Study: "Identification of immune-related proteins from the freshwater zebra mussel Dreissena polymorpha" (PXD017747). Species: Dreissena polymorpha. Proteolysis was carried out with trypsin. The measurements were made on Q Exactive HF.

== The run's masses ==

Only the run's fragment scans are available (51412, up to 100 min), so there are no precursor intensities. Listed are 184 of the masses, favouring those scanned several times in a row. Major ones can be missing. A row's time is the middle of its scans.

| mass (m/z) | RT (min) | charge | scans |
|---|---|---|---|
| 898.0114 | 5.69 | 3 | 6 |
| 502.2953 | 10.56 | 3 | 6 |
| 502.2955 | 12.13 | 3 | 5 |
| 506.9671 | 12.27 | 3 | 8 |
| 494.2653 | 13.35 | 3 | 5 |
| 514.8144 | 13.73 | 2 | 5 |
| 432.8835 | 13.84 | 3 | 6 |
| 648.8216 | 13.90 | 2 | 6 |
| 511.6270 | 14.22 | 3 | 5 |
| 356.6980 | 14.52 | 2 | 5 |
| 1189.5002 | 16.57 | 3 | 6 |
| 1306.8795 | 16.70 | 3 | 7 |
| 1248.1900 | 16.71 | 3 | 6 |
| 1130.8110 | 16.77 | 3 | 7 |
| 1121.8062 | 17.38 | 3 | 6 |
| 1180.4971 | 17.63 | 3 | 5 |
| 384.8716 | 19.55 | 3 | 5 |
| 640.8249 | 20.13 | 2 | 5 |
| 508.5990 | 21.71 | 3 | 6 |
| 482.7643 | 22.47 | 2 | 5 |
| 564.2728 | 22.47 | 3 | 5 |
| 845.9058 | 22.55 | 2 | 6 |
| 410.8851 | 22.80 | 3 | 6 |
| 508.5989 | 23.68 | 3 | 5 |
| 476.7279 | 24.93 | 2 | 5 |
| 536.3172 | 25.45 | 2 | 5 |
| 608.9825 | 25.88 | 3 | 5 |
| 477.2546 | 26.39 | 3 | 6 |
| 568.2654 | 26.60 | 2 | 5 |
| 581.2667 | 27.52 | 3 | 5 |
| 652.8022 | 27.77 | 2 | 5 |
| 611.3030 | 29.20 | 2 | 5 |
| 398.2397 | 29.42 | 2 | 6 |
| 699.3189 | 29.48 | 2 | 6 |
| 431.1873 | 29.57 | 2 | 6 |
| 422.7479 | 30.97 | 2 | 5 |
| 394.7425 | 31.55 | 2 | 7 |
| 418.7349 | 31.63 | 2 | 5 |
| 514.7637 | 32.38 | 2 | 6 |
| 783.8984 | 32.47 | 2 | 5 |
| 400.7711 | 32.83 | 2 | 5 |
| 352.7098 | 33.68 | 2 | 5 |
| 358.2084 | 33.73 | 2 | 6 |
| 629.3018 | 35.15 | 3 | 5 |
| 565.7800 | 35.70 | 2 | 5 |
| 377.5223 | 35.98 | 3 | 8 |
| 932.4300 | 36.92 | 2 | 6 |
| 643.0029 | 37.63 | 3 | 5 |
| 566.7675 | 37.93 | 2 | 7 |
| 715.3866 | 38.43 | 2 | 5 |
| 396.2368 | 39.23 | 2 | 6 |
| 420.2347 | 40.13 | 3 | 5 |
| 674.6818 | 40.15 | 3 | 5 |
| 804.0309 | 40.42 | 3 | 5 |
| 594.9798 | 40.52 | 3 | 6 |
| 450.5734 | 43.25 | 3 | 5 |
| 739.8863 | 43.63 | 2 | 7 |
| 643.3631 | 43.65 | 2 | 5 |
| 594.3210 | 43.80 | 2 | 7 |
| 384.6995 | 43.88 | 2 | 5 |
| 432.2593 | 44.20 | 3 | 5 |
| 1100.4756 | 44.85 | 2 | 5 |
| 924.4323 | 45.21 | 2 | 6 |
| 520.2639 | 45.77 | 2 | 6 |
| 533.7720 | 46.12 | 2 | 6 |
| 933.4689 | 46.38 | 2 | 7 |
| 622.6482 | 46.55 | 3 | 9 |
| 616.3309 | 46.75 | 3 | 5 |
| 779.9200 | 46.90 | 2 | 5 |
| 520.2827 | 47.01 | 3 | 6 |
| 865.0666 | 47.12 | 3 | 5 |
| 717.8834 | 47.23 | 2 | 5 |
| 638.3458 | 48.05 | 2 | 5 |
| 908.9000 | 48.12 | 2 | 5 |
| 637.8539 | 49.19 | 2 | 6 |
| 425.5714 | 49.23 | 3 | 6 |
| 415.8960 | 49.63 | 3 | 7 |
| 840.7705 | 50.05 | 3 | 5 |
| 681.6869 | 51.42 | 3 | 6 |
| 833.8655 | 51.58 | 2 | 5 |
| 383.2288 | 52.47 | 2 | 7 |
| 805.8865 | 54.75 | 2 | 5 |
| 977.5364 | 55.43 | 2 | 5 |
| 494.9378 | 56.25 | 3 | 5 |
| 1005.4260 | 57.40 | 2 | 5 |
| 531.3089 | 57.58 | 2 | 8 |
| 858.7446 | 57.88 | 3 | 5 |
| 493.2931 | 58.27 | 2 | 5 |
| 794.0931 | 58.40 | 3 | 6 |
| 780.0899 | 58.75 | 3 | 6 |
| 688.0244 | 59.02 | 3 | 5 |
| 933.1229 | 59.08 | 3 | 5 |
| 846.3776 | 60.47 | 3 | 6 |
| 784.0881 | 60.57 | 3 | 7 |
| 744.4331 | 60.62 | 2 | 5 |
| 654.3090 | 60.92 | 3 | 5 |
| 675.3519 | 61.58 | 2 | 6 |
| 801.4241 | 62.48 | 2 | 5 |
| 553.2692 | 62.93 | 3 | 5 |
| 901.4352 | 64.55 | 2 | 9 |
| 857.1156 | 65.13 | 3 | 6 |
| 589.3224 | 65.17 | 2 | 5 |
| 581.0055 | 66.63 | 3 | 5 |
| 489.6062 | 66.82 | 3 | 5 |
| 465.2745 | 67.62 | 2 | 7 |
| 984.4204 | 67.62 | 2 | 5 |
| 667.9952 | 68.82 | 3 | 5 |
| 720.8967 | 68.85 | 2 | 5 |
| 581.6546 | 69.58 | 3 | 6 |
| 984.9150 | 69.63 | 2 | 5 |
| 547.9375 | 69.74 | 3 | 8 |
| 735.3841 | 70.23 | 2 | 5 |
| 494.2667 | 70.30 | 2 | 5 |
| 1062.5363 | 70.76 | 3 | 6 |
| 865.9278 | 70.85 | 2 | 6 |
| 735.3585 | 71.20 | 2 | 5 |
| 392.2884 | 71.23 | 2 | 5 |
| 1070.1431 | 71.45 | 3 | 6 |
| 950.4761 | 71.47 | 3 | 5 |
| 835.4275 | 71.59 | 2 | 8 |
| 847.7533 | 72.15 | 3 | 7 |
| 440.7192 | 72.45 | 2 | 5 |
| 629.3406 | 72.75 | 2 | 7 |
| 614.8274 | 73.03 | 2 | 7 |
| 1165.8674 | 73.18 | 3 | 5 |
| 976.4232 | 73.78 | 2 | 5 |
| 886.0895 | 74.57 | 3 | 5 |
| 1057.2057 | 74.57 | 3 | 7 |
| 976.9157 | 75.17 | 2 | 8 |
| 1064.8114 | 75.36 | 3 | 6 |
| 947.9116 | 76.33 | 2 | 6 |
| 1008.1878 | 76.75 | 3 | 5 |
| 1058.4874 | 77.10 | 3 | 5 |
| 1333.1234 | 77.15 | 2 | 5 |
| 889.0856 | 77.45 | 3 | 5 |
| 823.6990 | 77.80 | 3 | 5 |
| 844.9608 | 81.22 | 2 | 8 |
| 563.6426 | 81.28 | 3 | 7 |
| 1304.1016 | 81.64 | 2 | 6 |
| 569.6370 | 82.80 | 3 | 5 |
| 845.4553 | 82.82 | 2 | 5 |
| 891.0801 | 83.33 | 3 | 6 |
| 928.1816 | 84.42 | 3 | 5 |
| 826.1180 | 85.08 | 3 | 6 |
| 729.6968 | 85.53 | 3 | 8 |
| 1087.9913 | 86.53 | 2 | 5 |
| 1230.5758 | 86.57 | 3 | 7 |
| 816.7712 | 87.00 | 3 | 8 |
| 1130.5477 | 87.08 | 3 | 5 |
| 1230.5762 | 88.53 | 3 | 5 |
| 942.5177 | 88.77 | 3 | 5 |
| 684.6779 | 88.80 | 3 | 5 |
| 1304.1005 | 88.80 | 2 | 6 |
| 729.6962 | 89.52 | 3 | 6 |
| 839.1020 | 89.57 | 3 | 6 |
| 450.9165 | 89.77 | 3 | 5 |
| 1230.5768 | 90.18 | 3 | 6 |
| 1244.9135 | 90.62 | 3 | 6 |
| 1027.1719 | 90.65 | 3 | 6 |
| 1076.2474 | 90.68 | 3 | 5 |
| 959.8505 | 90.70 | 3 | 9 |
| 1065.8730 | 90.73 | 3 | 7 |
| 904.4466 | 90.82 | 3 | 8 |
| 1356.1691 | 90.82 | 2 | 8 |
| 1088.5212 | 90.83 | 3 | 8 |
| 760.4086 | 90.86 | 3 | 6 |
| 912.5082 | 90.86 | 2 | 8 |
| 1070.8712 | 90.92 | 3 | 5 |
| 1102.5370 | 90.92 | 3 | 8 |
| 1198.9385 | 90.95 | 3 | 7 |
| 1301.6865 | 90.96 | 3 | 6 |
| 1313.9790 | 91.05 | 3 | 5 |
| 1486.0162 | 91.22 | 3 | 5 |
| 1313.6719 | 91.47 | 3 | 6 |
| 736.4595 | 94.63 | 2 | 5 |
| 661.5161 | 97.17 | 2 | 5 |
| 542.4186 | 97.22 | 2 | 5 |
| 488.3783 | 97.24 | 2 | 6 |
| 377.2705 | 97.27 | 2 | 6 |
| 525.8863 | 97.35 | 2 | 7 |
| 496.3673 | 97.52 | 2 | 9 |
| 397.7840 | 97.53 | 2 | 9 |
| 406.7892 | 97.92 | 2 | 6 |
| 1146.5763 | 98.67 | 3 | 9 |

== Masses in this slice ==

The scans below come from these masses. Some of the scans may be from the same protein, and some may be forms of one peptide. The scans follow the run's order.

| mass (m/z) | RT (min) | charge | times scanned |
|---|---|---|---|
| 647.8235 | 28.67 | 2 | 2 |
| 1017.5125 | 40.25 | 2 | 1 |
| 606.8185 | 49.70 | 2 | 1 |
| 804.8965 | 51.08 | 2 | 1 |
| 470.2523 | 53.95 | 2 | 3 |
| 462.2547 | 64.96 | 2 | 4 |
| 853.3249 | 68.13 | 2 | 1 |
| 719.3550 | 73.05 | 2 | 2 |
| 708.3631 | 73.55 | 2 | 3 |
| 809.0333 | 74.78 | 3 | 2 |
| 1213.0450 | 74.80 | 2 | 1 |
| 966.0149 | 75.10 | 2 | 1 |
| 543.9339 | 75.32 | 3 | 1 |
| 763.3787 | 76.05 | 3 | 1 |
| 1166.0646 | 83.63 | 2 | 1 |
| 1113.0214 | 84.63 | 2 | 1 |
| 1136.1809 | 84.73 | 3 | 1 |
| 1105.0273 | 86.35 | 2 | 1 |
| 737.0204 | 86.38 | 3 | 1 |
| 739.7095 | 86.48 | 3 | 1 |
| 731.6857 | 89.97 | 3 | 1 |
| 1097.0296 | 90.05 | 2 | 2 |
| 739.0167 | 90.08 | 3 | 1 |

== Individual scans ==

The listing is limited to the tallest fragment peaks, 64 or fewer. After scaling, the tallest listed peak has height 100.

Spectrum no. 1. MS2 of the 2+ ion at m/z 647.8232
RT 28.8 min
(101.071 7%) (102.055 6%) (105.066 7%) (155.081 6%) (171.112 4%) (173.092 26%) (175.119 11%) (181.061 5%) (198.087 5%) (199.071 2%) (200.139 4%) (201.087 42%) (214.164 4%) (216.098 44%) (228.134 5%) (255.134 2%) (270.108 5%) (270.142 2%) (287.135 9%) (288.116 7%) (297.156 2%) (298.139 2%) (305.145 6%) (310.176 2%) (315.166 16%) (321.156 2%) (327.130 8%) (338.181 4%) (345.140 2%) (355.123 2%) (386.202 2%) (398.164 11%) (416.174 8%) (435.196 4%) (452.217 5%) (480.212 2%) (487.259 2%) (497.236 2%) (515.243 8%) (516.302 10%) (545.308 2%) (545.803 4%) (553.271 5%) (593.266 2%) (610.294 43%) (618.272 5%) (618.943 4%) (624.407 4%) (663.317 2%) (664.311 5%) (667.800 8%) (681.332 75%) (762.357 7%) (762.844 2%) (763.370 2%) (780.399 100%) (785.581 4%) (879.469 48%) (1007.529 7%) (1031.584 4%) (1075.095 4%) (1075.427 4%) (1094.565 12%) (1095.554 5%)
Call: AESQVVAGTNYR
Certainty: firm, 99%
Ion assignments: 175.12 y1, 338.18 y2, 452.22 y3, 553.27 y4, 610.29 y5, 681.33 y6, 780.40 y7, 879.47 y8, 1007.53 y9, 1094.57 y10, 201.09 b2, 288.12 b3, 416.17 b4, 515.24 b5, 321.16 y2-NH3, 435.20 y3-NH3, 593.27 y5-NH3, 663.32 y6-H2O, 664.31 y6-NH3, 763.37 y7-NH3, 270.11 b3-H2O, 398.16 b4-H2O, 497.24 b5-H2O, 173.09 a2, 171.11 VA internal, 198.09 SQ-H2O internal, 200.14 QV-CO internal, 216.10 SQ internal, 228.13 QV internal, 297.16 SQV-H2O internal, 315.17 SQV internal, 327.13 ESQ-H2O internal, 345.14 ESQ internal, 101.07 imm(Q), 102.06 imm(E)

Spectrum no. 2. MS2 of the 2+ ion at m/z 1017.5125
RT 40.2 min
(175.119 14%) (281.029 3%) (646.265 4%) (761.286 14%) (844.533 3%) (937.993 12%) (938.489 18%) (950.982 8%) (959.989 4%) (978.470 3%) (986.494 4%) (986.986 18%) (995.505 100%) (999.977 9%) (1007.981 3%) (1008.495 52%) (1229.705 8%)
Call: not identified

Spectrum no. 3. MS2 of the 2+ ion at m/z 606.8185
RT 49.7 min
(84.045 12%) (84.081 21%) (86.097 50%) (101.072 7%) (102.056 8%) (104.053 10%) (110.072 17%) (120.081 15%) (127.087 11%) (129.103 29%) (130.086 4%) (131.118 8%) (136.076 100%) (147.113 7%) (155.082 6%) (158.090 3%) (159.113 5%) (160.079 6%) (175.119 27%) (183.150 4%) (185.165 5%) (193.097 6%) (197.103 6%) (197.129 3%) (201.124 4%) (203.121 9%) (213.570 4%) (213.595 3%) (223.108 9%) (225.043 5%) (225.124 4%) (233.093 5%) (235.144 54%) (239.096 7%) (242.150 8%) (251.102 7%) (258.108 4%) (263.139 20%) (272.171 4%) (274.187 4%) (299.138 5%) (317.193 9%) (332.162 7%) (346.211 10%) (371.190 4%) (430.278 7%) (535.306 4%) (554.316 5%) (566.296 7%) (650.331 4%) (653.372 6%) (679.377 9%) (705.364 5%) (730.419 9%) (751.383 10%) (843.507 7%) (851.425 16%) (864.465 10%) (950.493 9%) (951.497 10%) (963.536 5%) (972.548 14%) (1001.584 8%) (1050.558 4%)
Call: VYVGDLGYGAAK
Certainty: firm, 99%
Ion assignments: 147.11 y1, 346.21 y4, 566.30 y6, 679.38 y7, 851.43 y9, 950.49 y10, 263.14 b2, 129.10 y1-H2O, 130.09 y1-NH3, 201.12 y2-NH3, 235.14 a2, 84.08 imm(K-NH3), 86.10 imm(L/I), 136.08 imm(Y), 951.50 y10 isotope

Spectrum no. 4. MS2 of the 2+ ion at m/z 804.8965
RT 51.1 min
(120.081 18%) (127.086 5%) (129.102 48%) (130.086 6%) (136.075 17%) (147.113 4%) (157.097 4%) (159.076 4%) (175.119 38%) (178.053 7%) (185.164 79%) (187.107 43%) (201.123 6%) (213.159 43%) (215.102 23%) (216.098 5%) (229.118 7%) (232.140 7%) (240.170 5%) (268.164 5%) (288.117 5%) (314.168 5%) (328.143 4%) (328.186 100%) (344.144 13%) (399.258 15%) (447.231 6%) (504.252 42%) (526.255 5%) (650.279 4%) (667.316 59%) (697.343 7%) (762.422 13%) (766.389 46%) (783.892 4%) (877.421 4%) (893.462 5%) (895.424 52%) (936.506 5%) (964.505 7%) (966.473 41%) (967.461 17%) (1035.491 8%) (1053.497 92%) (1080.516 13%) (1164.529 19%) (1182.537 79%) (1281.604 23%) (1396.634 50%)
Call: LVDVESAEVYGSQGR
Certainty: firm, 99%
Ion assignments: 175.12 y1, 232.14 y2, 447.23 y4, 504.25 y5, 667.32 y6, 766.39 y7, 895.42 y8, 1053.50 y10, 1182.54 y11, 1281.60 y12, 1396.63 y13, 213.16 b2, 328.19 b3, 877.42 y8-H2O, 1035.49 y10-H2O, 1164.53 y11-H2O, 185.16 a2, 159.08 SA internal, 187.11 VD-CO internal, 201.12 VE-CO internal, 215.10 VD internal, 216.10 SQ internal, 229.12 VE internal, 288.12 ESA internal, 314.17 VDV internal, 344.14 DVE internal, 136.08 imm(Y)

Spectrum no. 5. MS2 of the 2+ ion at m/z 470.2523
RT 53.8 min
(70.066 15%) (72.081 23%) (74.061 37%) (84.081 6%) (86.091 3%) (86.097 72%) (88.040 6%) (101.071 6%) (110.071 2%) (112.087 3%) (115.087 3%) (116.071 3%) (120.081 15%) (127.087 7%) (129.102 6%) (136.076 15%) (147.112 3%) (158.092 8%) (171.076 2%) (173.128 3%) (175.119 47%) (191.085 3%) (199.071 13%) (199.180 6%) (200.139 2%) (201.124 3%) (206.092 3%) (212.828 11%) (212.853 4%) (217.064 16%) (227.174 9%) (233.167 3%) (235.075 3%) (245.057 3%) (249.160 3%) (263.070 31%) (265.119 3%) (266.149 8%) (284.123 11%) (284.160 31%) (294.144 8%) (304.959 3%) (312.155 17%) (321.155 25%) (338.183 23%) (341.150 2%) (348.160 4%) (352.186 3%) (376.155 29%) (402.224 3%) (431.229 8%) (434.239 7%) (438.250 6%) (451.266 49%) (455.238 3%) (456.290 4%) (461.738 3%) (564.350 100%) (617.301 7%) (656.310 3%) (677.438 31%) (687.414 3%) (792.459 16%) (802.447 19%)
Call: M(ox)DILLYR
Certainty: firm, 99%
Ion assignments: 175.12 y1, 338.18 y2, 451.27 y3, 564.35 y4, 677.44 y5, 792.46 y6, 263.07 b2, 376.16 b3, 158.09 y1-NH3, 321.16 y2-NH3, 434.24 y3-NH3, 199.07 b2-CH4SO, 245.06 b2-H2O, 312.16 b3-CH4SO, 235.08 a2, 348.16 a3, 438.25 p-CH4SO++, 461.74 p-NH3++, 199.18 IL-CO internal, 227.17 IL internal, 86.10 imm(L/I), 88.04 imm(D), 112.09 imm(R-NH3), 136.08 imm(Y)

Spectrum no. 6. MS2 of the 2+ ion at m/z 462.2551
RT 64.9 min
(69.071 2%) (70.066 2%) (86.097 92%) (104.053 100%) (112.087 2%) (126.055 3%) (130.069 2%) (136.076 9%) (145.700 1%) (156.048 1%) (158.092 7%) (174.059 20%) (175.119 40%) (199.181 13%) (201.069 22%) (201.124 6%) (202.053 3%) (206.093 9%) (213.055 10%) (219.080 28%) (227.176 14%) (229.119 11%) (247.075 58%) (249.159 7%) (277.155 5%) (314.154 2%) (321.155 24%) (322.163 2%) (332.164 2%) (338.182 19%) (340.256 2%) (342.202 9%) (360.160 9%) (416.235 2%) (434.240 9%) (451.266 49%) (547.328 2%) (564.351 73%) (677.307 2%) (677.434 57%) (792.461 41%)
Compared with scan 5, the neutral mass is about 15.99 Da lighter. The peaks in common include scan 5's y1, y2, y3, y4, y5 and y6. Shifted by that mass: that scan's b2 to 247.08, b3 to 360.16.
Call: MDILLYR
Certainty: firm, 99%
Ion assignments: 175.12 y1, 338.18 y2, 451.27 y3, 564.35 y4, 677.43 y5, 792.46 y6, 247.08 b2, 360.16 b3, 158.09 y1-NH3, 321.16 y2-NH3, 434.24 y3-NH3, 547.33 y4-NH3, 219.08 a2, 332.16 a3, 199.18 IL-CO internal, 201.12 DI-CO internal, 227.18 IL internal, 229.12 DI internal, 249.16 LY-CO internal, 277.16 LY internal, 342.20 DIL internal, 86.10 imm(L/I), 104.05 imm(M), 112.09 imm(R-NH3), 136.08 imm(Y)

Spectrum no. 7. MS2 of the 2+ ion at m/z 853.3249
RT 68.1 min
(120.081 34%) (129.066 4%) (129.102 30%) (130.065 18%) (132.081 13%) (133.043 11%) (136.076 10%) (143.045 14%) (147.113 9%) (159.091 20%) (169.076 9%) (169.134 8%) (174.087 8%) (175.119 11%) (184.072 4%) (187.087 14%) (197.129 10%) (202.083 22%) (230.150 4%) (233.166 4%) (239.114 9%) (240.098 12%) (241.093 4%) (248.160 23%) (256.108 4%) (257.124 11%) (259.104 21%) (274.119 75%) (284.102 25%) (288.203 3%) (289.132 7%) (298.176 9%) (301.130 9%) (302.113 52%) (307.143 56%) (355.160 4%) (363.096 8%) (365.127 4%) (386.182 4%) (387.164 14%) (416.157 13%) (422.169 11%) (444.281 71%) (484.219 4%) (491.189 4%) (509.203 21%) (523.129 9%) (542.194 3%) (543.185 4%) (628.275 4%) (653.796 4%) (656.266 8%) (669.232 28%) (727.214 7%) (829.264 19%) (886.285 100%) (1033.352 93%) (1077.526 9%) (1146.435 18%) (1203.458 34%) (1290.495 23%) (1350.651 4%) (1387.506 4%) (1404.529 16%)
Call: DWNSGLFGC(cam)C(cam)SDC(cam)K
Certainty: firm, 99%
Ion assignments: 147.11 y1, 307.14 y2, 422.17 y3, 509.20 y4, 669.23 y5, 829.26 y6, 886.29 y7, 1033.35 y8, 1146.44 y9, 1203.46 y10, 1290.50 y11, 1404.53 y12, 302.11 b2, 416.16 b3, 129.10 y1-H2O, 289.13 y2-H2O, 491.19 y4-H2O, 1387.51 y12-NH3, 284.10 b2-H2O, 542.19 b5-H2O, 543.19 b5-NH3, 656.27 b6-NH3, 274.12 a2, 174.09 NS-CO internal, 184.07 NS-H2O internal, 202.08 NS internal, 241.09 NSG-H2O internal, 259.10 NSG internal, 301.13 WN internal, 363.10 C(cam)SD internal, 365.13 FGC(cam) internal, 523.13 C(cam)C(cam)SD internal, 120.08 imm(F), 133.04 imm(C(cam)), 159.09 imm(W)

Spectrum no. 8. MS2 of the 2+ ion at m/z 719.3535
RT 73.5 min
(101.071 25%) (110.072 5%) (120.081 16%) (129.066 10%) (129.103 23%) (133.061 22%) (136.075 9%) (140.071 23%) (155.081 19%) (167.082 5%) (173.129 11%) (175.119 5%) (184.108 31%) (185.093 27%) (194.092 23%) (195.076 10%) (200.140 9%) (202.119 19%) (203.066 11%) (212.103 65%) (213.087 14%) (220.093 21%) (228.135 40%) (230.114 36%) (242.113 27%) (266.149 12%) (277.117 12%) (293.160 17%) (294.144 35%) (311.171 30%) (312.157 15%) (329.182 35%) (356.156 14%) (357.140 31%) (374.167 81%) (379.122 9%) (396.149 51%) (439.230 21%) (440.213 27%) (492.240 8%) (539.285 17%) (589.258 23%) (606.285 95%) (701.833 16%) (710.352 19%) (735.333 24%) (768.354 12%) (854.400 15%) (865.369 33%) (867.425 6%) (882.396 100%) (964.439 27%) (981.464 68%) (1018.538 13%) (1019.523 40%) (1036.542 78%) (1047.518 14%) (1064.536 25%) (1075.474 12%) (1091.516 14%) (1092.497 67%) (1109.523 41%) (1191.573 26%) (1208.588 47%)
Call: QTVQVFEPLPGSN with a sodium ion in place of a proton (+21.982 Da) (unlocalised)
Certainty: good, 90%
Ion assignments: 133.06 y1, 220.09 y2, 277.12 y3, 374.17 y4, 735.33 y7, 882.40 y8, 981.46 y9, 1109.52 y10, 1208.59 y11, 230.11 b2, 329.18 b3, 854.40 b7, 1064.54 b9, 203.07 y2-NH3, 356.16 y4-H2O, 357.14 y4-NH3, 865.37 y8-NH3, 964.44 y9-NH3, 1091.52 y10-H2O, 1092.50 y10-NH3, 1191.57 y11-NH3, 212.10 b2-H2O, 213.09 b2-NH3, 311.17 b3-H2O, 312.16 b3-NH3, 439.23 b4-H2O, 440.21 b4-NH3, 539.29 b5-NH3, 1047.52 b9-NH3, 101.07 a1, 202.12 a2, 1036.54 a9, 710.35 p-H2O++, 155.08 PG internal, 200.14 VQ-CO internal, 228.14 VQ internal, 242.11 PGS internal, 120.08 imm(F)

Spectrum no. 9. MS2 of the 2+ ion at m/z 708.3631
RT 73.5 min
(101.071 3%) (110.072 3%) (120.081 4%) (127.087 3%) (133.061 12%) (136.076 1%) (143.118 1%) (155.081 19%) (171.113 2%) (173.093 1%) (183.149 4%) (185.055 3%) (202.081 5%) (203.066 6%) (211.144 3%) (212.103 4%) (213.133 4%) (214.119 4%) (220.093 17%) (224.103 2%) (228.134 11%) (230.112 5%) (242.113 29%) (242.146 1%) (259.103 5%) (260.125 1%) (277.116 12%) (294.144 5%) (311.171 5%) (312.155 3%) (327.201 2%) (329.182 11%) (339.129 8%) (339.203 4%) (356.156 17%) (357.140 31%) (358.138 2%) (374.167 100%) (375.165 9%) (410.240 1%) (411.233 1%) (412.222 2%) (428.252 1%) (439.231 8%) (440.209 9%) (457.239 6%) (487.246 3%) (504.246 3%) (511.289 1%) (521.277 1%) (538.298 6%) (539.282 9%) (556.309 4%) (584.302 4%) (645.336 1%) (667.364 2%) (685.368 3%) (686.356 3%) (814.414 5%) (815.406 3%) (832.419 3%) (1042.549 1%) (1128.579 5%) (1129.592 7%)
Relative to scan 8, this peptide measures about 21.98 Da lighter. Shared peaks include scan 8's b2, b3, y1, y2, y3 and y4. Moved by the same mass: scan 8's b7 to 832.42, b9 to 1042.55.
Call: QTVQVFEPLPGSN
Certainty: firm, 99%
Ion assignments: 133.06 y1, 220.09 y2, 277.12 y3, 374.17 y4, 487.25 y5, 584.30 y6, 230.11 b2, 329.18 b3, 457.24 b4, 556.31 b5, 832.42 b7, 1042.55 b9, 202.08 y2-H2O, 203.07 y2-NH3, 259.10 y3-H2O, 356.16 y4-H2O, 357.14 y4-NH3, 212.10 b2-H2O, 311.17 b3-H2O, 312.16 b3-NH3, 439.23 b4-H2O, 440.21 b4-NH3, 538.30 b5-H2O, 539.28 b5-NH3, 685.37 b6-H2O, 686.36 b6-NH3, 814.41 b7-H2O, 101.07 a1, 127.09 PG-CO internal, 155.08 PG internal, 183.15 PL-CO internal, 211.14 PL internal, 224.10 PGS-H2O internal, 228.13 VQ internal, 242.11 PGS internal, 327.20 VQV internal, 428.25 TVQV internal, 504.25 QVFE internal, 120.08 imm(F)

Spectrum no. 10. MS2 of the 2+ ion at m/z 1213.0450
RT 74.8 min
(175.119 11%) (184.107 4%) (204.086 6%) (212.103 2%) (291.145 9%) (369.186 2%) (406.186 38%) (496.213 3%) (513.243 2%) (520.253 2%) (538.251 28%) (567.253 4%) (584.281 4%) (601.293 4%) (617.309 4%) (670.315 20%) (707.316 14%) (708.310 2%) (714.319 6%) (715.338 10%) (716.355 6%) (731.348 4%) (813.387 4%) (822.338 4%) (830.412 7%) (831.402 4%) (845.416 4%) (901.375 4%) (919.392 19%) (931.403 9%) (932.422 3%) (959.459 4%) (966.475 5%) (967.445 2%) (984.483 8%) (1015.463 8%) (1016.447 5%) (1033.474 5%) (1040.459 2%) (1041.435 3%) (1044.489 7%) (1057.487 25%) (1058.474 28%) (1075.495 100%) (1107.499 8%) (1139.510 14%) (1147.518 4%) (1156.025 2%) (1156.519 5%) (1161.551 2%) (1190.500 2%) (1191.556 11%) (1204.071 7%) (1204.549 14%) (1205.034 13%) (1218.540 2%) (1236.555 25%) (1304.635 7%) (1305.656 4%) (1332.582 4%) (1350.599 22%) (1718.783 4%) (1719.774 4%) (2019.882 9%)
Call: NPPGFAFVEFEDPRDVSDAC(cam)R
Certainty: firm, 99%
Ion assignments: 175.12 y1, 406.19 y3, 707.32 y6, 822.34 y7, 1075.50 y9, 1107.50 y19++, 1156.03 y20++, 212.10 b2, 513.24 b5, 584.28 b6, 731.35 b7, 830.41 b8, 959.46 b9, 1350.60 b12, 1718.78 b15, 2019.88 b18, 1057.49 y9-H2O, 1058.47 y9-NH3, 1147.52 y20-NH3++, 291.15 b3-H2O, 496.21 b5-NH3, 567.25 b6-NH3, 714.32 b7-NH3, 813.39 b8-NH3, 1218.54 b11-NH3, 1332.58 b12-H2O, 184.11 a2, 369.19 DPR internal, 520.25 PGFAF internal, 617.31 PPGFAF internal, 670.32 PRDVSD internal, 1719.77 b15 isotope

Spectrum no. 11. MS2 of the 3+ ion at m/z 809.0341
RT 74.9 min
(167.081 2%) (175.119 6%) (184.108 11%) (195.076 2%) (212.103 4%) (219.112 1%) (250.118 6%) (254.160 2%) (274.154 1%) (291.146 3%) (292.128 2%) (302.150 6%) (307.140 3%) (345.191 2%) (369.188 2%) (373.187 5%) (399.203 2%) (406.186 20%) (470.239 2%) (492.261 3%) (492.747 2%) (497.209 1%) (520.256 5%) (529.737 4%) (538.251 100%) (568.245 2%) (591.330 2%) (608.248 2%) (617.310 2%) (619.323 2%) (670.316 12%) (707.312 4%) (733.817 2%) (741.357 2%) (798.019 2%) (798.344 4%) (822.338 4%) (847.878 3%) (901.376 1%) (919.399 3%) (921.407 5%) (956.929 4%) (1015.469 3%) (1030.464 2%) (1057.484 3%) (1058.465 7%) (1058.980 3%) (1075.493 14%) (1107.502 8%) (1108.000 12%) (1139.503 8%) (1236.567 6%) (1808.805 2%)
The same neutral mass as scan 10, in a different charge state and at about the same time. Shared peaks include scan 10's b2, y1, y3, y6, y7, y9 and y19++.
Call: NPPGFAFVEFEDPRDVSDAC(cam)R
Certainty: firm, 99%
Ion assignments: 175.12 y1, 406.19 y3, 608.25 y5, 707.31 y6, 822.34 y7, 1075.49 y9, 538.25 y9++, 733.82 y12++, 798.34 y13++, 847.88 y14++, 921.41 y15++, 956.93 y16++, 1030.46 y17++, 1058.98 y18++, 1107.50 y19++, 212.10 b2, 1057.48 y9-H2O, 1058.47 y9-NH3, 529.74 y9-NH3++, 195.08 b2-NH3, 291.15 b3-H2O, 292.13 b3-NH3, 184.11 a2, 219.11 FA internal, 254.16 PR internal, 302.15 PGF internal, 369.19 DPR internal, 373.19 PGFA internal, 399.20 PPGF internal, 470.24 PPGFA internal, 520.26 PGFAF internal, 617.31 PPGFAF internal, 619.32 PGFAFV internal, 670.32 PRDVSD internal, 1108.00 y19++ isotope

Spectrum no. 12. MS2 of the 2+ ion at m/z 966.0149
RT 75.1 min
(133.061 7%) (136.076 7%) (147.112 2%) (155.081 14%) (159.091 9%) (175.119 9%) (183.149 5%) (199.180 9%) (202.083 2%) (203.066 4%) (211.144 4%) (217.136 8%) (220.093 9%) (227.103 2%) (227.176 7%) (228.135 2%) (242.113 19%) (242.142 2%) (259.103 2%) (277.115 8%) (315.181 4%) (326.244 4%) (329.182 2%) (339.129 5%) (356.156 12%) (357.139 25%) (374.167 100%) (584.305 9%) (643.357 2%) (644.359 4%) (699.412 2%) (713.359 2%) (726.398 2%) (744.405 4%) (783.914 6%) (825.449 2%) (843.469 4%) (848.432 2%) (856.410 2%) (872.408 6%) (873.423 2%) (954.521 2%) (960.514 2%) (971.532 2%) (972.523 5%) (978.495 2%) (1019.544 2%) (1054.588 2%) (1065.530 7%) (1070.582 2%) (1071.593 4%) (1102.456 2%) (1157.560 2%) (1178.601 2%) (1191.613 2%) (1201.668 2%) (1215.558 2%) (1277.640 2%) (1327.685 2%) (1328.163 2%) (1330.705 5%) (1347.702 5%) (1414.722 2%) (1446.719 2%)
Compared with scan 9, this peptide measures about 515.30 Da heavier. The peaks in common include that scan's y1, y2, y3, y4 and y6. Moved by the same mass: that scan's b4 to 972.52 (b8 here), b5 to 1071.59 (b9 here), b7 to 1347.70 (b11 here).
Call: VTWKQTVQ(deam)VFEPLPGSN
Certainty: tentative, 60%
Could also be: VTWKQTVQVFEPLPGSN selected as M+1 (speculative, 30%)
Deamidation and a 13C precursor both add about 1 Da.
Ion assignments, assuming the first: 133.06 y1, 220.09 y2, 277.12 y3, 374.17 y4, 584.31 y6, 713.36 y7, 643.36 b5, 744.41 b6, 843.47 b7, 972.52 b8, 1071.59 b9, 1347.70 b11, 202.08 y2-H2O, 203.07 y2-NH3, 259.10 y3-H2O, 356.16 y4-H2O, 357.14 y4-NH3, 726.40 b6-H2O, 155.08 PG internal, 183.15 PL-CO internal, 211.14 PL internal, 227.10 EP internal, 242.11 PGS internal, 315.18 WK internal, 329.18 QTV internal, 159.09 imm(W)

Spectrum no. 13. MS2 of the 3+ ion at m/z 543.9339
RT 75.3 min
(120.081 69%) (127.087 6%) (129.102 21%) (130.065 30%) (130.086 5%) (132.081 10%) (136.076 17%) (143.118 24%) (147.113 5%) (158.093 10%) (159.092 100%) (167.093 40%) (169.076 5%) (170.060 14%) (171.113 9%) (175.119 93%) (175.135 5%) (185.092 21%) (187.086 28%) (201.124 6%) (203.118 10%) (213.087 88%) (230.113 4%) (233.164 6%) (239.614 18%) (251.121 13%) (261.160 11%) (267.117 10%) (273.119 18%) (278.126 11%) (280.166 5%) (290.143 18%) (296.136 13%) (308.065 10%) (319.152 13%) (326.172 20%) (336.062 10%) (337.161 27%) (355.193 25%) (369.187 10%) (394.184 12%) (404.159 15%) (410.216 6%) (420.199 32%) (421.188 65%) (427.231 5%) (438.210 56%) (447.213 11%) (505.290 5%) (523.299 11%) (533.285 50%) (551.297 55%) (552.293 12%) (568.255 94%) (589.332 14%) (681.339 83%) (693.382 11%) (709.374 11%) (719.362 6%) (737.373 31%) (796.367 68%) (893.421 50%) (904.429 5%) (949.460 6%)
Call: AAH(cam)TLWPDLFMDR
Certainty: fair, 65%
Could also be: (cam)-AAHTLWPDLFMDR (speculative, 10%)
The peaks do not settle the modification site.
Ion assignments, assuming the first: 175.12 y1, 290.14 y2, 421.19 y3, 568.26 y4, 681.34 y5, 796.37 y6, 893.42 y7, 447.21 y7++, 337.16 b3, 438.21 b4, 551.30 b5, 737.37 b6, 369.19 b6++, 949.46 b8, 158.09 y1-NH3, 273.12 y2-NH3, 404.16 y3-NH3, 319.15 b3-H2O, 420.20 b4-H2O, 533.29 b5-H2O, 719.36 b6-H2O, 410.22 a4, 523.30 a5, 709.37 a6, 185.09 PD-CO internal, 213.09 PD internal, 233.16 LF-CO internal, 261.16 LF internal, 278.13 H(cam)T-H2O internal, 296.14 H(cam)T internal, 326.17 PDL internal, 120.08 imm(F), 159.09 imm(W)

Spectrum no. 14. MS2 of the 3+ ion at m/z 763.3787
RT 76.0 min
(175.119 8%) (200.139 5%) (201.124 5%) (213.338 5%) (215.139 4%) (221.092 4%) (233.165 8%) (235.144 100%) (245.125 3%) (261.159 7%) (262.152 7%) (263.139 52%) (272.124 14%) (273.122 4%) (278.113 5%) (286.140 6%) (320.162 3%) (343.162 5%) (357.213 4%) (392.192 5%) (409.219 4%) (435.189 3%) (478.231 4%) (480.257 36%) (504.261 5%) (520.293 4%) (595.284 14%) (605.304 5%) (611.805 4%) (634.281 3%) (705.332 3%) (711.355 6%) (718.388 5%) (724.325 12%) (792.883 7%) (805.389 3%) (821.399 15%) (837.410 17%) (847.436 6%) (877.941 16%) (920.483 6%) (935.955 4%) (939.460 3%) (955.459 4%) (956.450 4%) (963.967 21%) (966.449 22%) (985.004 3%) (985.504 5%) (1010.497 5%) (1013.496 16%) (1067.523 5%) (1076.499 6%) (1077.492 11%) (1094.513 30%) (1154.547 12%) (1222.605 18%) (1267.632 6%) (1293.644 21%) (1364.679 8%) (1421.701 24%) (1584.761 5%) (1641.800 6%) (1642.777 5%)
Against scan 3, this peptide measures about 1075.49 Da heavier. Shared peaks include that scan's b2. Shifted by that mass: that scan's y1 to 1222.61 (y10 here), y4 to 1421.70 (y13 here), y6 to 1641.80 (y15 here).
Call: VYVGDLGYGAAKQELEDAFSR
Certainty: firm, 99%
Ion assignments: 175.12 y1, 262.15 y2, 409.22 y3, 480.26 y4, 595.28 y5, 724.33 y6, 837.41 y7, 966.45 y8, 1094.51 y9, 1222.61 y10, 611.81 y10++, 1293.64 y11, 1364.68 y12, 1421.70 y13, 711.36 y13++, 1584.76 y14, 792.88 y14++, 1641.80 y15, 821.40 y15++, 877.94 y16++, 963.97 y18++, 1013.50 y19++, 263.14 b2, 392.19 y3-NH3, 1076.50 y9-H2O, 1077.49 y9-NH3, 955.46 y18-NH3++, 245.13 b2-H2O, 235.14 a2, 200.14 AK internal, 221.09 GY internal, 272.12 VGD internal, 278.11 GYG internal, 286.14 GDL internal, 320.16 YVG internal, 343.16 GDLG internal, 435.19 YVGD internal

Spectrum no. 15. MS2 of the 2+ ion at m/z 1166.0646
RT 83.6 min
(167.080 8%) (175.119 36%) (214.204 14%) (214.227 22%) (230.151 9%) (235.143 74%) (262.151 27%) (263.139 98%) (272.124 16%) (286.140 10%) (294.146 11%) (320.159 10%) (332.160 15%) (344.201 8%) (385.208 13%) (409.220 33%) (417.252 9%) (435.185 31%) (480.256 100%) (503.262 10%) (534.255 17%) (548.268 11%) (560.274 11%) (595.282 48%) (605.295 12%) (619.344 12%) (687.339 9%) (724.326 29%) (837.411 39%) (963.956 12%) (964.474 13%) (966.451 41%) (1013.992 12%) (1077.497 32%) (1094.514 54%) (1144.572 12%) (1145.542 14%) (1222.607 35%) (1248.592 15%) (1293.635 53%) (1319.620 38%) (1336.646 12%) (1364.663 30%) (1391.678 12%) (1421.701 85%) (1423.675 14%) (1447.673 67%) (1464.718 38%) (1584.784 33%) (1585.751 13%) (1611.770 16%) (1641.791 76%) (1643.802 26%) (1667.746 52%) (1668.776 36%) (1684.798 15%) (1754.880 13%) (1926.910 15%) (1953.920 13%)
Call: unidentified

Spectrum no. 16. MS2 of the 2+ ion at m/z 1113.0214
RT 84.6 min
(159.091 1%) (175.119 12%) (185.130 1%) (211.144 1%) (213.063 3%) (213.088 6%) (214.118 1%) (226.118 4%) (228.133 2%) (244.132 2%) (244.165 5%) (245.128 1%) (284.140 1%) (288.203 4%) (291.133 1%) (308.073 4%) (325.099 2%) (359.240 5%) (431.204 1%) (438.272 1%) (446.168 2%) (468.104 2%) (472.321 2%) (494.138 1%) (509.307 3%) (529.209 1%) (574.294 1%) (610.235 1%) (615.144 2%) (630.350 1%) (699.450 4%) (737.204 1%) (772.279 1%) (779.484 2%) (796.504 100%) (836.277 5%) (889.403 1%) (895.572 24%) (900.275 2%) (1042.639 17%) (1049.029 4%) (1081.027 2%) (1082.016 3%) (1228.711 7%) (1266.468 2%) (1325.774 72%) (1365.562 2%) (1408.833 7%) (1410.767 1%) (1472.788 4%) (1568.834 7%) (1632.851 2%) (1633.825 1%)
Call: VGEC(cam)M(ox)C(cam)M(ox)PWFVPGGLLALR
Certainty: firm, 99%
Ion assignments: 175.12 y1, 288.20 y2, 359.24 y3, 472.32 y4, 699.45 y7, 796.50 y8, 895.57 y9, 1042.64 y10, 1228.71 y11, 1325.77 y12, 1632.85 y14, 446.17 b4, 900.28 b7, 779.48 y8-NH3, 1568.83 y14-CH4SO, 529.21 b5-CH4SO, 836.28 b7-CH4SO, 1266.47 b10-CH4SO, 1081.03 p-CH4SO++, 185.13 LA internal, 228.13 GGL internal, 284.14 PW internal, 308.07 C(cam)M(ox) internal, 431.20 PWF internal, 438.27 PGGLL internal, 468.10 C(cam)M(ox)C(cam) internal, 494.14 GEC(cam)M(ox) internal, 509.31 PGGLLA internal, 159.09 imm(W)

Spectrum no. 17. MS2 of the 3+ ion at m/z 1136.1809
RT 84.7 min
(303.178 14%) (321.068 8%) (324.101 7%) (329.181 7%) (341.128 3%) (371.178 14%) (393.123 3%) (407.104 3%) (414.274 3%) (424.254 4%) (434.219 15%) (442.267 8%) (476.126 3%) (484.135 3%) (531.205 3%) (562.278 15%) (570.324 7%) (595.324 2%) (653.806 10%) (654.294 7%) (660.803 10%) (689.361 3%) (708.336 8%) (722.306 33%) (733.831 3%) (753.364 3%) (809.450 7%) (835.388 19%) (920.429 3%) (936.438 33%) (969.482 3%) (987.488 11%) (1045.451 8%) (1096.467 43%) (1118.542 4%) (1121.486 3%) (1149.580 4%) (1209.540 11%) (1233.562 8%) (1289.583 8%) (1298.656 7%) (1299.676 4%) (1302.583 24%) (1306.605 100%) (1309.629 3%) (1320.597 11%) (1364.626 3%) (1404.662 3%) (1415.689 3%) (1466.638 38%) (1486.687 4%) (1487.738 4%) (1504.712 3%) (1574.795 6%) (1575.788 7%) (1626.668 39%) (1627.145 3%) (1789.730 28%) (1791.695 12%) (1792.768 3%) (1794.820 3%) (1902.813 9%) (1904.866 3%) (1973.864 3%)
Call: TLGGIQGSIC(cam)MDSIALYC(cam)C(cam)PLC(cam)TLC(cam)QMQR
Certainty: firm, 99%
Ion assignments: 303.18 y2, 434.22 y3, 562.28 y4, 722.31 y5, 835.39 y6, 936.44 y7, 1096.47 y8, 1209.54 y9, 1306.61 y10, 653.81 y10++, 1466.64 y11, 733.83 y11++, 1626.67 y12, 1789.73 y13, 1902.81 y14, 1973.86 y15, 329.18 b4, 442.27 b5, 570.32 b6, 987.49 b10, 1118.54 b11, 1233.56 b12, 1320.60 b13, 1504.71 b15, 1289.58 y10-NH3, 424.25 b5-H2O, 809.45 b9-H2O, 969.48 b10-H2O, 1302.58 b13-H2O, 1486.69 b15-H2O, 321.07 C(cam)C(cam) internal, 324.10 YC(cam) internal, 407.10 C(cam)MD internal, 484.14 YC(cam)C(cam) internal, 531.21 C(cam)C(cam)PL internal

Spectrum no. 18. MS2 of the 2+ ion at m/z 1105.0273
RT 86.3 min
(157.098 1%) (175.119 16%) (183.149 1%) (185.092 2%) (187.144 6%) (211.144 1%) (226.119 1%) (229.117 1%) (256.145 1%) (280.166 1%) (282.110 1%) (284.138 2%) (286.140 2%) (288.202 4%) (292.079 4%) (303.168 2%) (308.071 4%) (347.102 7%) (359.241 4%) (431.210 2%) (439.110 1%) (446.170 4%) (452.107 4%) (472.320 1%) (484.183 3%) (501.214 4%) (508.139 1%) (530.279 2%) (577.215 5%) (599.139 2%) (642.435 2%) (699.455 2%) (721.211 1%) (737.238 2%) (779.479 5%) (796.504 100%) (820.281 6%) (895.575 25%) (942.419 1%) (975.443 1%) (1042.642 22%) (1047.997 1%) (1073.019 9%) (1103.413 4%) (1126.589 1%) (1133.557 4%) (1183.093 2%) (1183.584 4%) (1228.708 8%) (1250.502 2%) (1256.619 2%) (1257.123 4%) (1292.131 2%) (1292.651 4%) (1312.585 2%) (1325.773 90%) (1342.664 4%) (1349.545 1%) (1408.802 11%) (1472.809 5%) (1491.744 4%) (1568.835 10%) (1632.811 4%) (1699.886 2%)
Relative to scan 16, the neutral mass is about 15.99 Da lighter. Shared peaks include that scan's y3, y4, y7, y8, y9, y10, y11 and y12.
Call: VGEC(cam)MC(cam)M(ox)PWFVPGGLLALR
Certainty: firm, 99%
Ion assignments: 175.12 y1, 288.20 y2, 359.24 y3, 472.32 y4, 642.44 y6, 699.46 y7, 796.50 y8, 895.58 y9, 1042.64 y10, 1228.71 y11, 1325.77 y12, 1472.81 y13, 157.10 b2, 286.14 b3, 446.17 b4, 577.22 b5, 737.24 b6, 779.48 y8-NH3, 1408.80 y13-CH4SO, 1568.84 y14-CH4SO, 1699.89 y15-CH4SO, 820.28 b7-CH4SO, 1103.41 b9-CH4SO, 1349.55 b11-CH4SO, 1073.02 p-CH4SO++, 256.15 PW-CO internal, 284.14 PW internal, 292.08 C(cam)M internal, 308.07 C(cam)M(ox) internal, 347.10 GEC(cam) internal, 431.21 PWF internal, 452.11 C(cam)MC(cam) internal, 530.28 PWFV internal

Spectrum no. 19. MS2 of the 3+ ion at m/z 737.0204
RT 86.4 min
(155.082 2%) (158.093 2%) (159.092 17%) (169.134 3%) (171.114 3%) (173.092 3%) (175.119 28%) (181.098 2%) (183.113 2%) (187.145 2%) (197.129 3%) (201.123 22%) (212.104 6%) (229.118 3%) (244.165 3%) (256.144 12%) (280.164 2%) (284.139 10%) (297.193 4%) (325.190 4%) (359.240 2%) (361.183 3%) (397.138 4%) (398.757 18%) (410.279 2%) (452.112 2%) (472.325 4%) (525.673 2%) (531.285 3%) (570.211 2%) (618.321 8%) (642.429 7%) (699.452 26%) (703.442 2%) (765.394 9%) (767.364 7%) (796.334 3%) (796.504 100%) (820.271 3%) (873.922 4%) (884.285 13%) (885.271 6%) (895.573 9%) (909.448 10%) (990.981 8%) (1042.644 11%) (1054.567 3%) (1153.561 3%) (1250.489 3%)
The same neutral mass as scan 18, at another charge and at about the same time. The peaks in common include that scan's y1, y3, y4, y6, y7, y8, y9 and y10.
Call: VGEC(cam)MC(cam)M(ox)PWFVPGGLLALR
Certainty: tentative, 50%
Could also be: VGEC(cam)M(ox)C(cam)MPWFVPGGLLALR (tentative, 45%)
The peaks do not settle the modification site.
Ion assignments, assuming the first: 175.12 y1, 359.24 y3, 472.33 y4, 642.43 y6, 699.45 y7, 796.50 y8, 398.76 y8++, 895.57 y9, 1042.64 y10, 884.29 b7, 158.09 y1-NH3, 1250.49 b10-CH4SO, 155.08 PG internal, 169.13 VP-CO internal, 171.11 GL internal, 197.13 VP internal, 212.10 PGG internal, 256.14 PW-CO internal, 284.14 PW internal, 325.19 PGGL internal, 452.11 C(cam)MC(cam) internal, 159.09 imm(W)

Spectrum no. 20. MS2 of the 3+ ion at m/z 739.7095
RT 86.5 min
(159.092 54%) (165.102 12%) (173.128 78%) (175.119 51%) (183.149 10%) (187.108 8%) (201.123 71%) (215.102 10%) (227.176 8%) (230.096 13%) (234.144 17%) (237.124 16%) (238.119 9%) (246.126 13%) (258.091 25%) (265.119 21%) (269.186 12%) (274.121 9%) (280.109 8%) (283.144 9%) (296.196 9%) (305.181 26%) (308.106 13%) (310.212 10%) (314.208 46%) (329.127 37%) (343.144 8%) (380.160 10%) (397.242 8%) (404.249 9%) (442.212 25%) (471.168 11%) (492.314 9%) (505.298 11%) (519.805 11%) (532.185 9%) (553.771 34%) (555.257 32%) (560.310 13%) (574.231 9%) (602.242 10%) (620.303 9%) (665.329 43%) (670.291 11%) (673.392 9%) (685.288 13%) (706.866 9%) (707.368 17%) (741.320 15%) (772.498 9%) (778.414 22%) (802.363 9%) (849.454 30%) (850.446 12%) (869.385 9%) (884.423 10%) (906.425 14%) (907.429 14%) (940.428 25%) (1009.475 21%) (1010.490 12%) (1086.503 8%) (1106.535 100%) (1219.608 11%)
Call: SLLLTYFC(cam)LPC(cam)AIC(cam)TVASK
Certainty: firm, 99%
Ion assignments: 234.14 y2, 305.18 y3, 404.25 y4, 505.30 y5, 665.33 y6, 778.41 y7, 849.45 y8, 1009.48 y9, 1106.54 y10, 553.77 y10++, 1219.61 y11, 201.12 b2, 314.21 b3, 296.20 b3-H2O, 673.39 b6-H2O, 173.13 a2, 227.18 LL internal, 230.10 PC(cam)-CO internal, 237.12 TY-CO internal, 246.13 C(cam)L-CO internal, 258.09 PC(cam) internal, 265.12 TY internal, 274.12 C(cam)L internal, 308.11 FC(cam) internal, 329.13 PC(cam)A internal, 442.21 LPC(cam)A internal, 471.17 YFC(cam) internal, 602.24 PC(cam)AIC(cam) internal

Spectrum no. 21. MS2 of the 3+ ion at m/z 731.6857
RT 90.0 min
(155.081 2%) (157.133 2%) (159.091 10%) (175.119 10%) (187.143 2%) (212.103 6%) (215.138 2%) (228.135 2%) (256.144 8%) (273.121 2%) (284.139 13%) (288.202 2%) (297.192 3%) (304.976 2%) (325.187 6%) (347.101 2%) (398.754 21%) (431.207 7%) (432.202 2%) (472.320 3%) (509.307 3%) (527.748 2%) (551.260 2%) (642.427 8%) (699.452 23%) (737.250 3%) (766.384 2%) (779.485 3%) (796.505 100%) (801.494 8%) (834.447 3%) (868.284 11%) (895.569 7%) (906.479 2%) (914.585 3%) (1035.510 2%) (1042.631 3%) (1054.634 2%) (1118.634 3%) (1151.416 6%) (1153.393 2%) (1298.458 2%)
Against scan 18, the neutral mass is about 16.00 Da lighter. Recurring here: scan 18's y1, y2, y4, y6, y7, y8, y9 and y10.
Call: VGEC(cam)MC(cam)MPWFVPGGLLALR
Certainty: firm, 99%
Ion assignments: 175.12 y1, 288.20 y2, 472.32 y4, 642.43 y6, 699.45 y7, 796.51 y8, 398.75 y8++, 895.57 y9, 1042.63 y10, 737.25 b6, 868.28 b7, 1151.42 b9, 1298.46 b10, 779.49 y8-NH3, 155.08 PG internal, 212.10 PGG internal, 228.14 GGL internal, 256.14 PW-CO internal, 284.14 PW internal, 325.19 PGGL internal, 347.10 GEC(cam) internal, 431.21 PWF internal, 509.31 PGGLLA internal, 159.09 imm(W)

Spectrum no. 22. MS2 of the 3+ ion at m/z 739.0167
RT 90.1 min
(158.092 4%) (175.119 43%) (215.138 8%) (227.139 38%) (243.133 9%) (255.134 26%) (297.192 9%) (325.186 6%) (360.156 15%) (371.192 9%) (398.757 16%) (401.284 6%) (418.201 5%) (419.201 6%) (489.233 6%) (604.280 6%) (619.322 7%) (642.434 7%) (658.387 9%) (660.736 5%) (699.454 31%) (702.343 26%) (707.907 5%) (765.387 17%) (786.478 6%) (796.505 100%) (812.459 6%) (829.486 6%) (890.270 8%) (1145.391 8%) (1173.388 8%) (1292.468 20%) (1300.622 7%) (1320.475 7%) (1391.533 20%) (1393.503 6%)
Call: VGEC(cam)MC(cam)MPWFVPGGLLALR + a sodium ion in place of a proton (+21.982 Da) (site open)
Certainty: tentative, 40%
Ion assignments: 175.12 y1, 642.43 y6, 699.45 y7, 796.51 y8, 398.76 y8++, 890.27 b7, 1173.39 b9, 1320.48 b10, 158.09 y1-NH3, 1292.47 a10, 325.19 PGGL internal

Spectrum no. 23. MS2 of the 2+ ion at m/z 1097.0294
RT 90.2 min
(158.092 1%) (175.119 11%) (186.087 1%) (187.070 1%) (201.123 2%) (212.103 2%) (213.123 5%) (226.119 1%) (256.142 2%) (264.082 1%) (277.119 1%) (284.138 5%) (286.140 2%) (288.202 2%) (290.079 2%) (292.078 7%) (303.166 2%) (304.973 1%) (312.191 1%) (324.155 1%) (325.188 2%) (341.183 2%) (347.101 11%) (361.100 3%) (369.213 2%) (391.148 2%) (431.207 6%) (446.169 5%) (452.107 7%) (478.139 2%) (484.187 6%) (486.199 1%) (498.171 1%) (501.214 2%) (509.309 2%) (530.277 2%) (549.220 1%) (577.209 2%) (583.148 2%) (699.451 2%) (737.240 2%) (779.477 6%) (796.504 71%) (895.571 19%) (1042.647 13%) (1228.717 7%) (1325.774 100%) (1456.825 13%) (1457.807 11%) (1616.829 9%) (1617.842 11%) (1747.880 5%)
Same neutral mass as scan 21, at another charge and at about the same time. Recurring here: scan 21's b6, y1, y2, y7, y8, y9 and y10.
Call: VGEC(cam)MC(cam)MPWFVPGGLLALR
Certainty: firm, 99%
Ion assignments: 175.12 y1, 288.20 y2, 699.45 y7, 796.50 y8, 895.57 y9, 1042.65 y10, 1228.72 y11, 1325.77 y12, 1456.83 y13, 1616.83 y14, 1747.88 y15, 286.14 b3, 446.17 b4, 577.21 b5, 737.24 b6, 158.09 y1-NH3, 779.48 y8-NH3, 187.07 GE internal, 212.10 PGG internal, 256.14 PW-CO internal, 264.08 C(cam)M-CO internal, 284.14 PW internal, 290.08 EC(cam) internal, 292.08 C(cam)M internal, 325.19 PGGL internal, 347.10 GEC(cam) internal, 431.21 PWF internal, 452.11 C(cam)MC(cam) internal, 478.14 GEC(cam)M internal, 509.31 PGGLLA internal, 530.28 PWFV internal, 583.15 C(cam)MC(cam)M internal, 1617.84 y14 isotope

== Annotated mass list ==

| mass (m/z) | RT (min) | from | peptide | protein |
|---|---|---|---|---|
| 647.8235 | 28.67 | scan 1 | AESQVVAGTNYR | Cystatin (A0A9D4CTD3) |
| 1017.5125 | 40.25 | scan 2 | unknown | - |
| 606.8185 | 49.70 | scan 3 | VYVGDLGYGAAK | RRM domain-containing protein (A0A9D4NC80) |
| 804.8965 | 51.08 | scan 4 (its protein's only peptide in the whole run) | LVDVESAEVYGSQGR | Solute carrier family 12 member 9 (A0A9D4H492) (rests on one peptide) |
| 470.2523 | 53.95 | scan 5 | M(ox)DILLYR | Cystatin (A0A9D4CTD3) |
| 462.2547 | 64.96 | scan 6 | MDILLYR | Cystatin (A0A9D4CTD3) |
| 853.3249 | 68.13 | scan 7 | DWNSGLFGC(cam)C(cam)SDC(cam)K | Cornifelin (A0A9D4CPW3) |
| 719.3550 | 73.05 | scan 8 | QTVQVFEPLPGSN with a sodium ion in place of a proton (+21.982 Da); the site is not settled | Cystatin (A0A9D4CTD3) |
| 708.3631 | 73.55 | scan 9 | QTVQVFEPLPGSN | Cystatin (A0A9D4CTD3) |
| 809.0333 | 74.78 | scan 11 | NPPGFAFVEFEDPRDVSDAC(cam)R | RRM domain-containing protein (A0A9D4NC80) |
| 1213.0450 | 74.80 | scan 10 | NPPGFAFVEFEDPRDVSDAC(cam)R | RRM domain-containing protein (A0A9D4NC80) |
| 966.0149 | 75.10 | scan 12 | VTWKQTVQ(deam)VFEPLPGSN (uncertain) | Cystatin (A0A9D4CTD3) |
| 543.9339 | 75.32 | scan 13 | AAH(cam)TLWPDLFMDR (uncertain) | Cystatin (A0A9D4CTD3), if the peptide is right |
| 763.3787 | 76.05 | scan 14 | VYVGDLGYGAAKQELEDAFSR | RRM domain-containing protein (A0A9D4NC80) |
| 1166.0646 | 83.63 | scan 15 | unknown | - |
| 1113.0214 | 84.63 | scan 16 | VGEC(cam)M(ox)C(cam)M(ox)PWFVPGGLLALR | Cornifelin (A0A9D4CPW3) |
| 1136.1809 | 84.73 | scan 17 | TLGGIQGSIC(cam)MDSIALYC(cam)C(cam)PLC(cam)TLC(cam)QMQR | Cornifelin (A0A9D4CPW3) |
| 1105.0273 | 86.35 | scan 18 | VGEC(cam)MC(cam)M(ox)PWFVPGGLLALR | Cornifelin (A0A9D4CPW3) |
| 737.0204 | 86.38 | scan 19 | VGEC(cam)MC(cam)M(ox)PWFVPGGLLALR (site uncertain) | Cornifelin (A0A9D4CPW3) |
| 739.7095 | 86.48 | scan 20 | SLLLTYFC(cam)LPC(cam)AIC(cam)TVASK | Cornifelin (A0A9D4CPW3) |
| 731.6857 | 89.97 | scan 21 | VGEC(cam)MC(cam)MPWFVPGGLLALR | Cornifelin (A0A9D4CPW3) |
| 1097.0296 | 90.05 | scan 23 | VGEC(cam)MC(cam)MPWFVPGGLLALR | Cornifelin (A0A9D4CPW3) |
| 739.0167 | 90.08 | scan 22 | VGEC(cam)MC(cam)MPWFVPGGLLALR plus a sodium ion in place of a proton (+21.982 Da), site not determined (only a guess) | Cornifelin (A0A9D4CPW3), if the peptide is right |

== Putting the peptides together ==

- Scans 1, 5, 6, 8, 9 and 12: 4 peptides of Cystatin (DPMN_056876, A0A9D4CTD3). These scans cover residues 21-39 and 45-61 of its 61 residues. Scan 13 may belong here too.
- Scans 3, 10, 11 and 14: 3 peptides of RRM domain-containing protein (DPMN_015125, A0A9D4NC80). These scans cover residues 10-30 and 42-62 of its 158 residues.
- Scans 7, 16, 17, 18, 19, 20, 21 and 23: 4 peptides of Cornifelin (DPMN_054661, A0A9D4CPW3). These scans cover residues 55-106 and 111-139 of its 146 residues. Scan 22 may belong here too.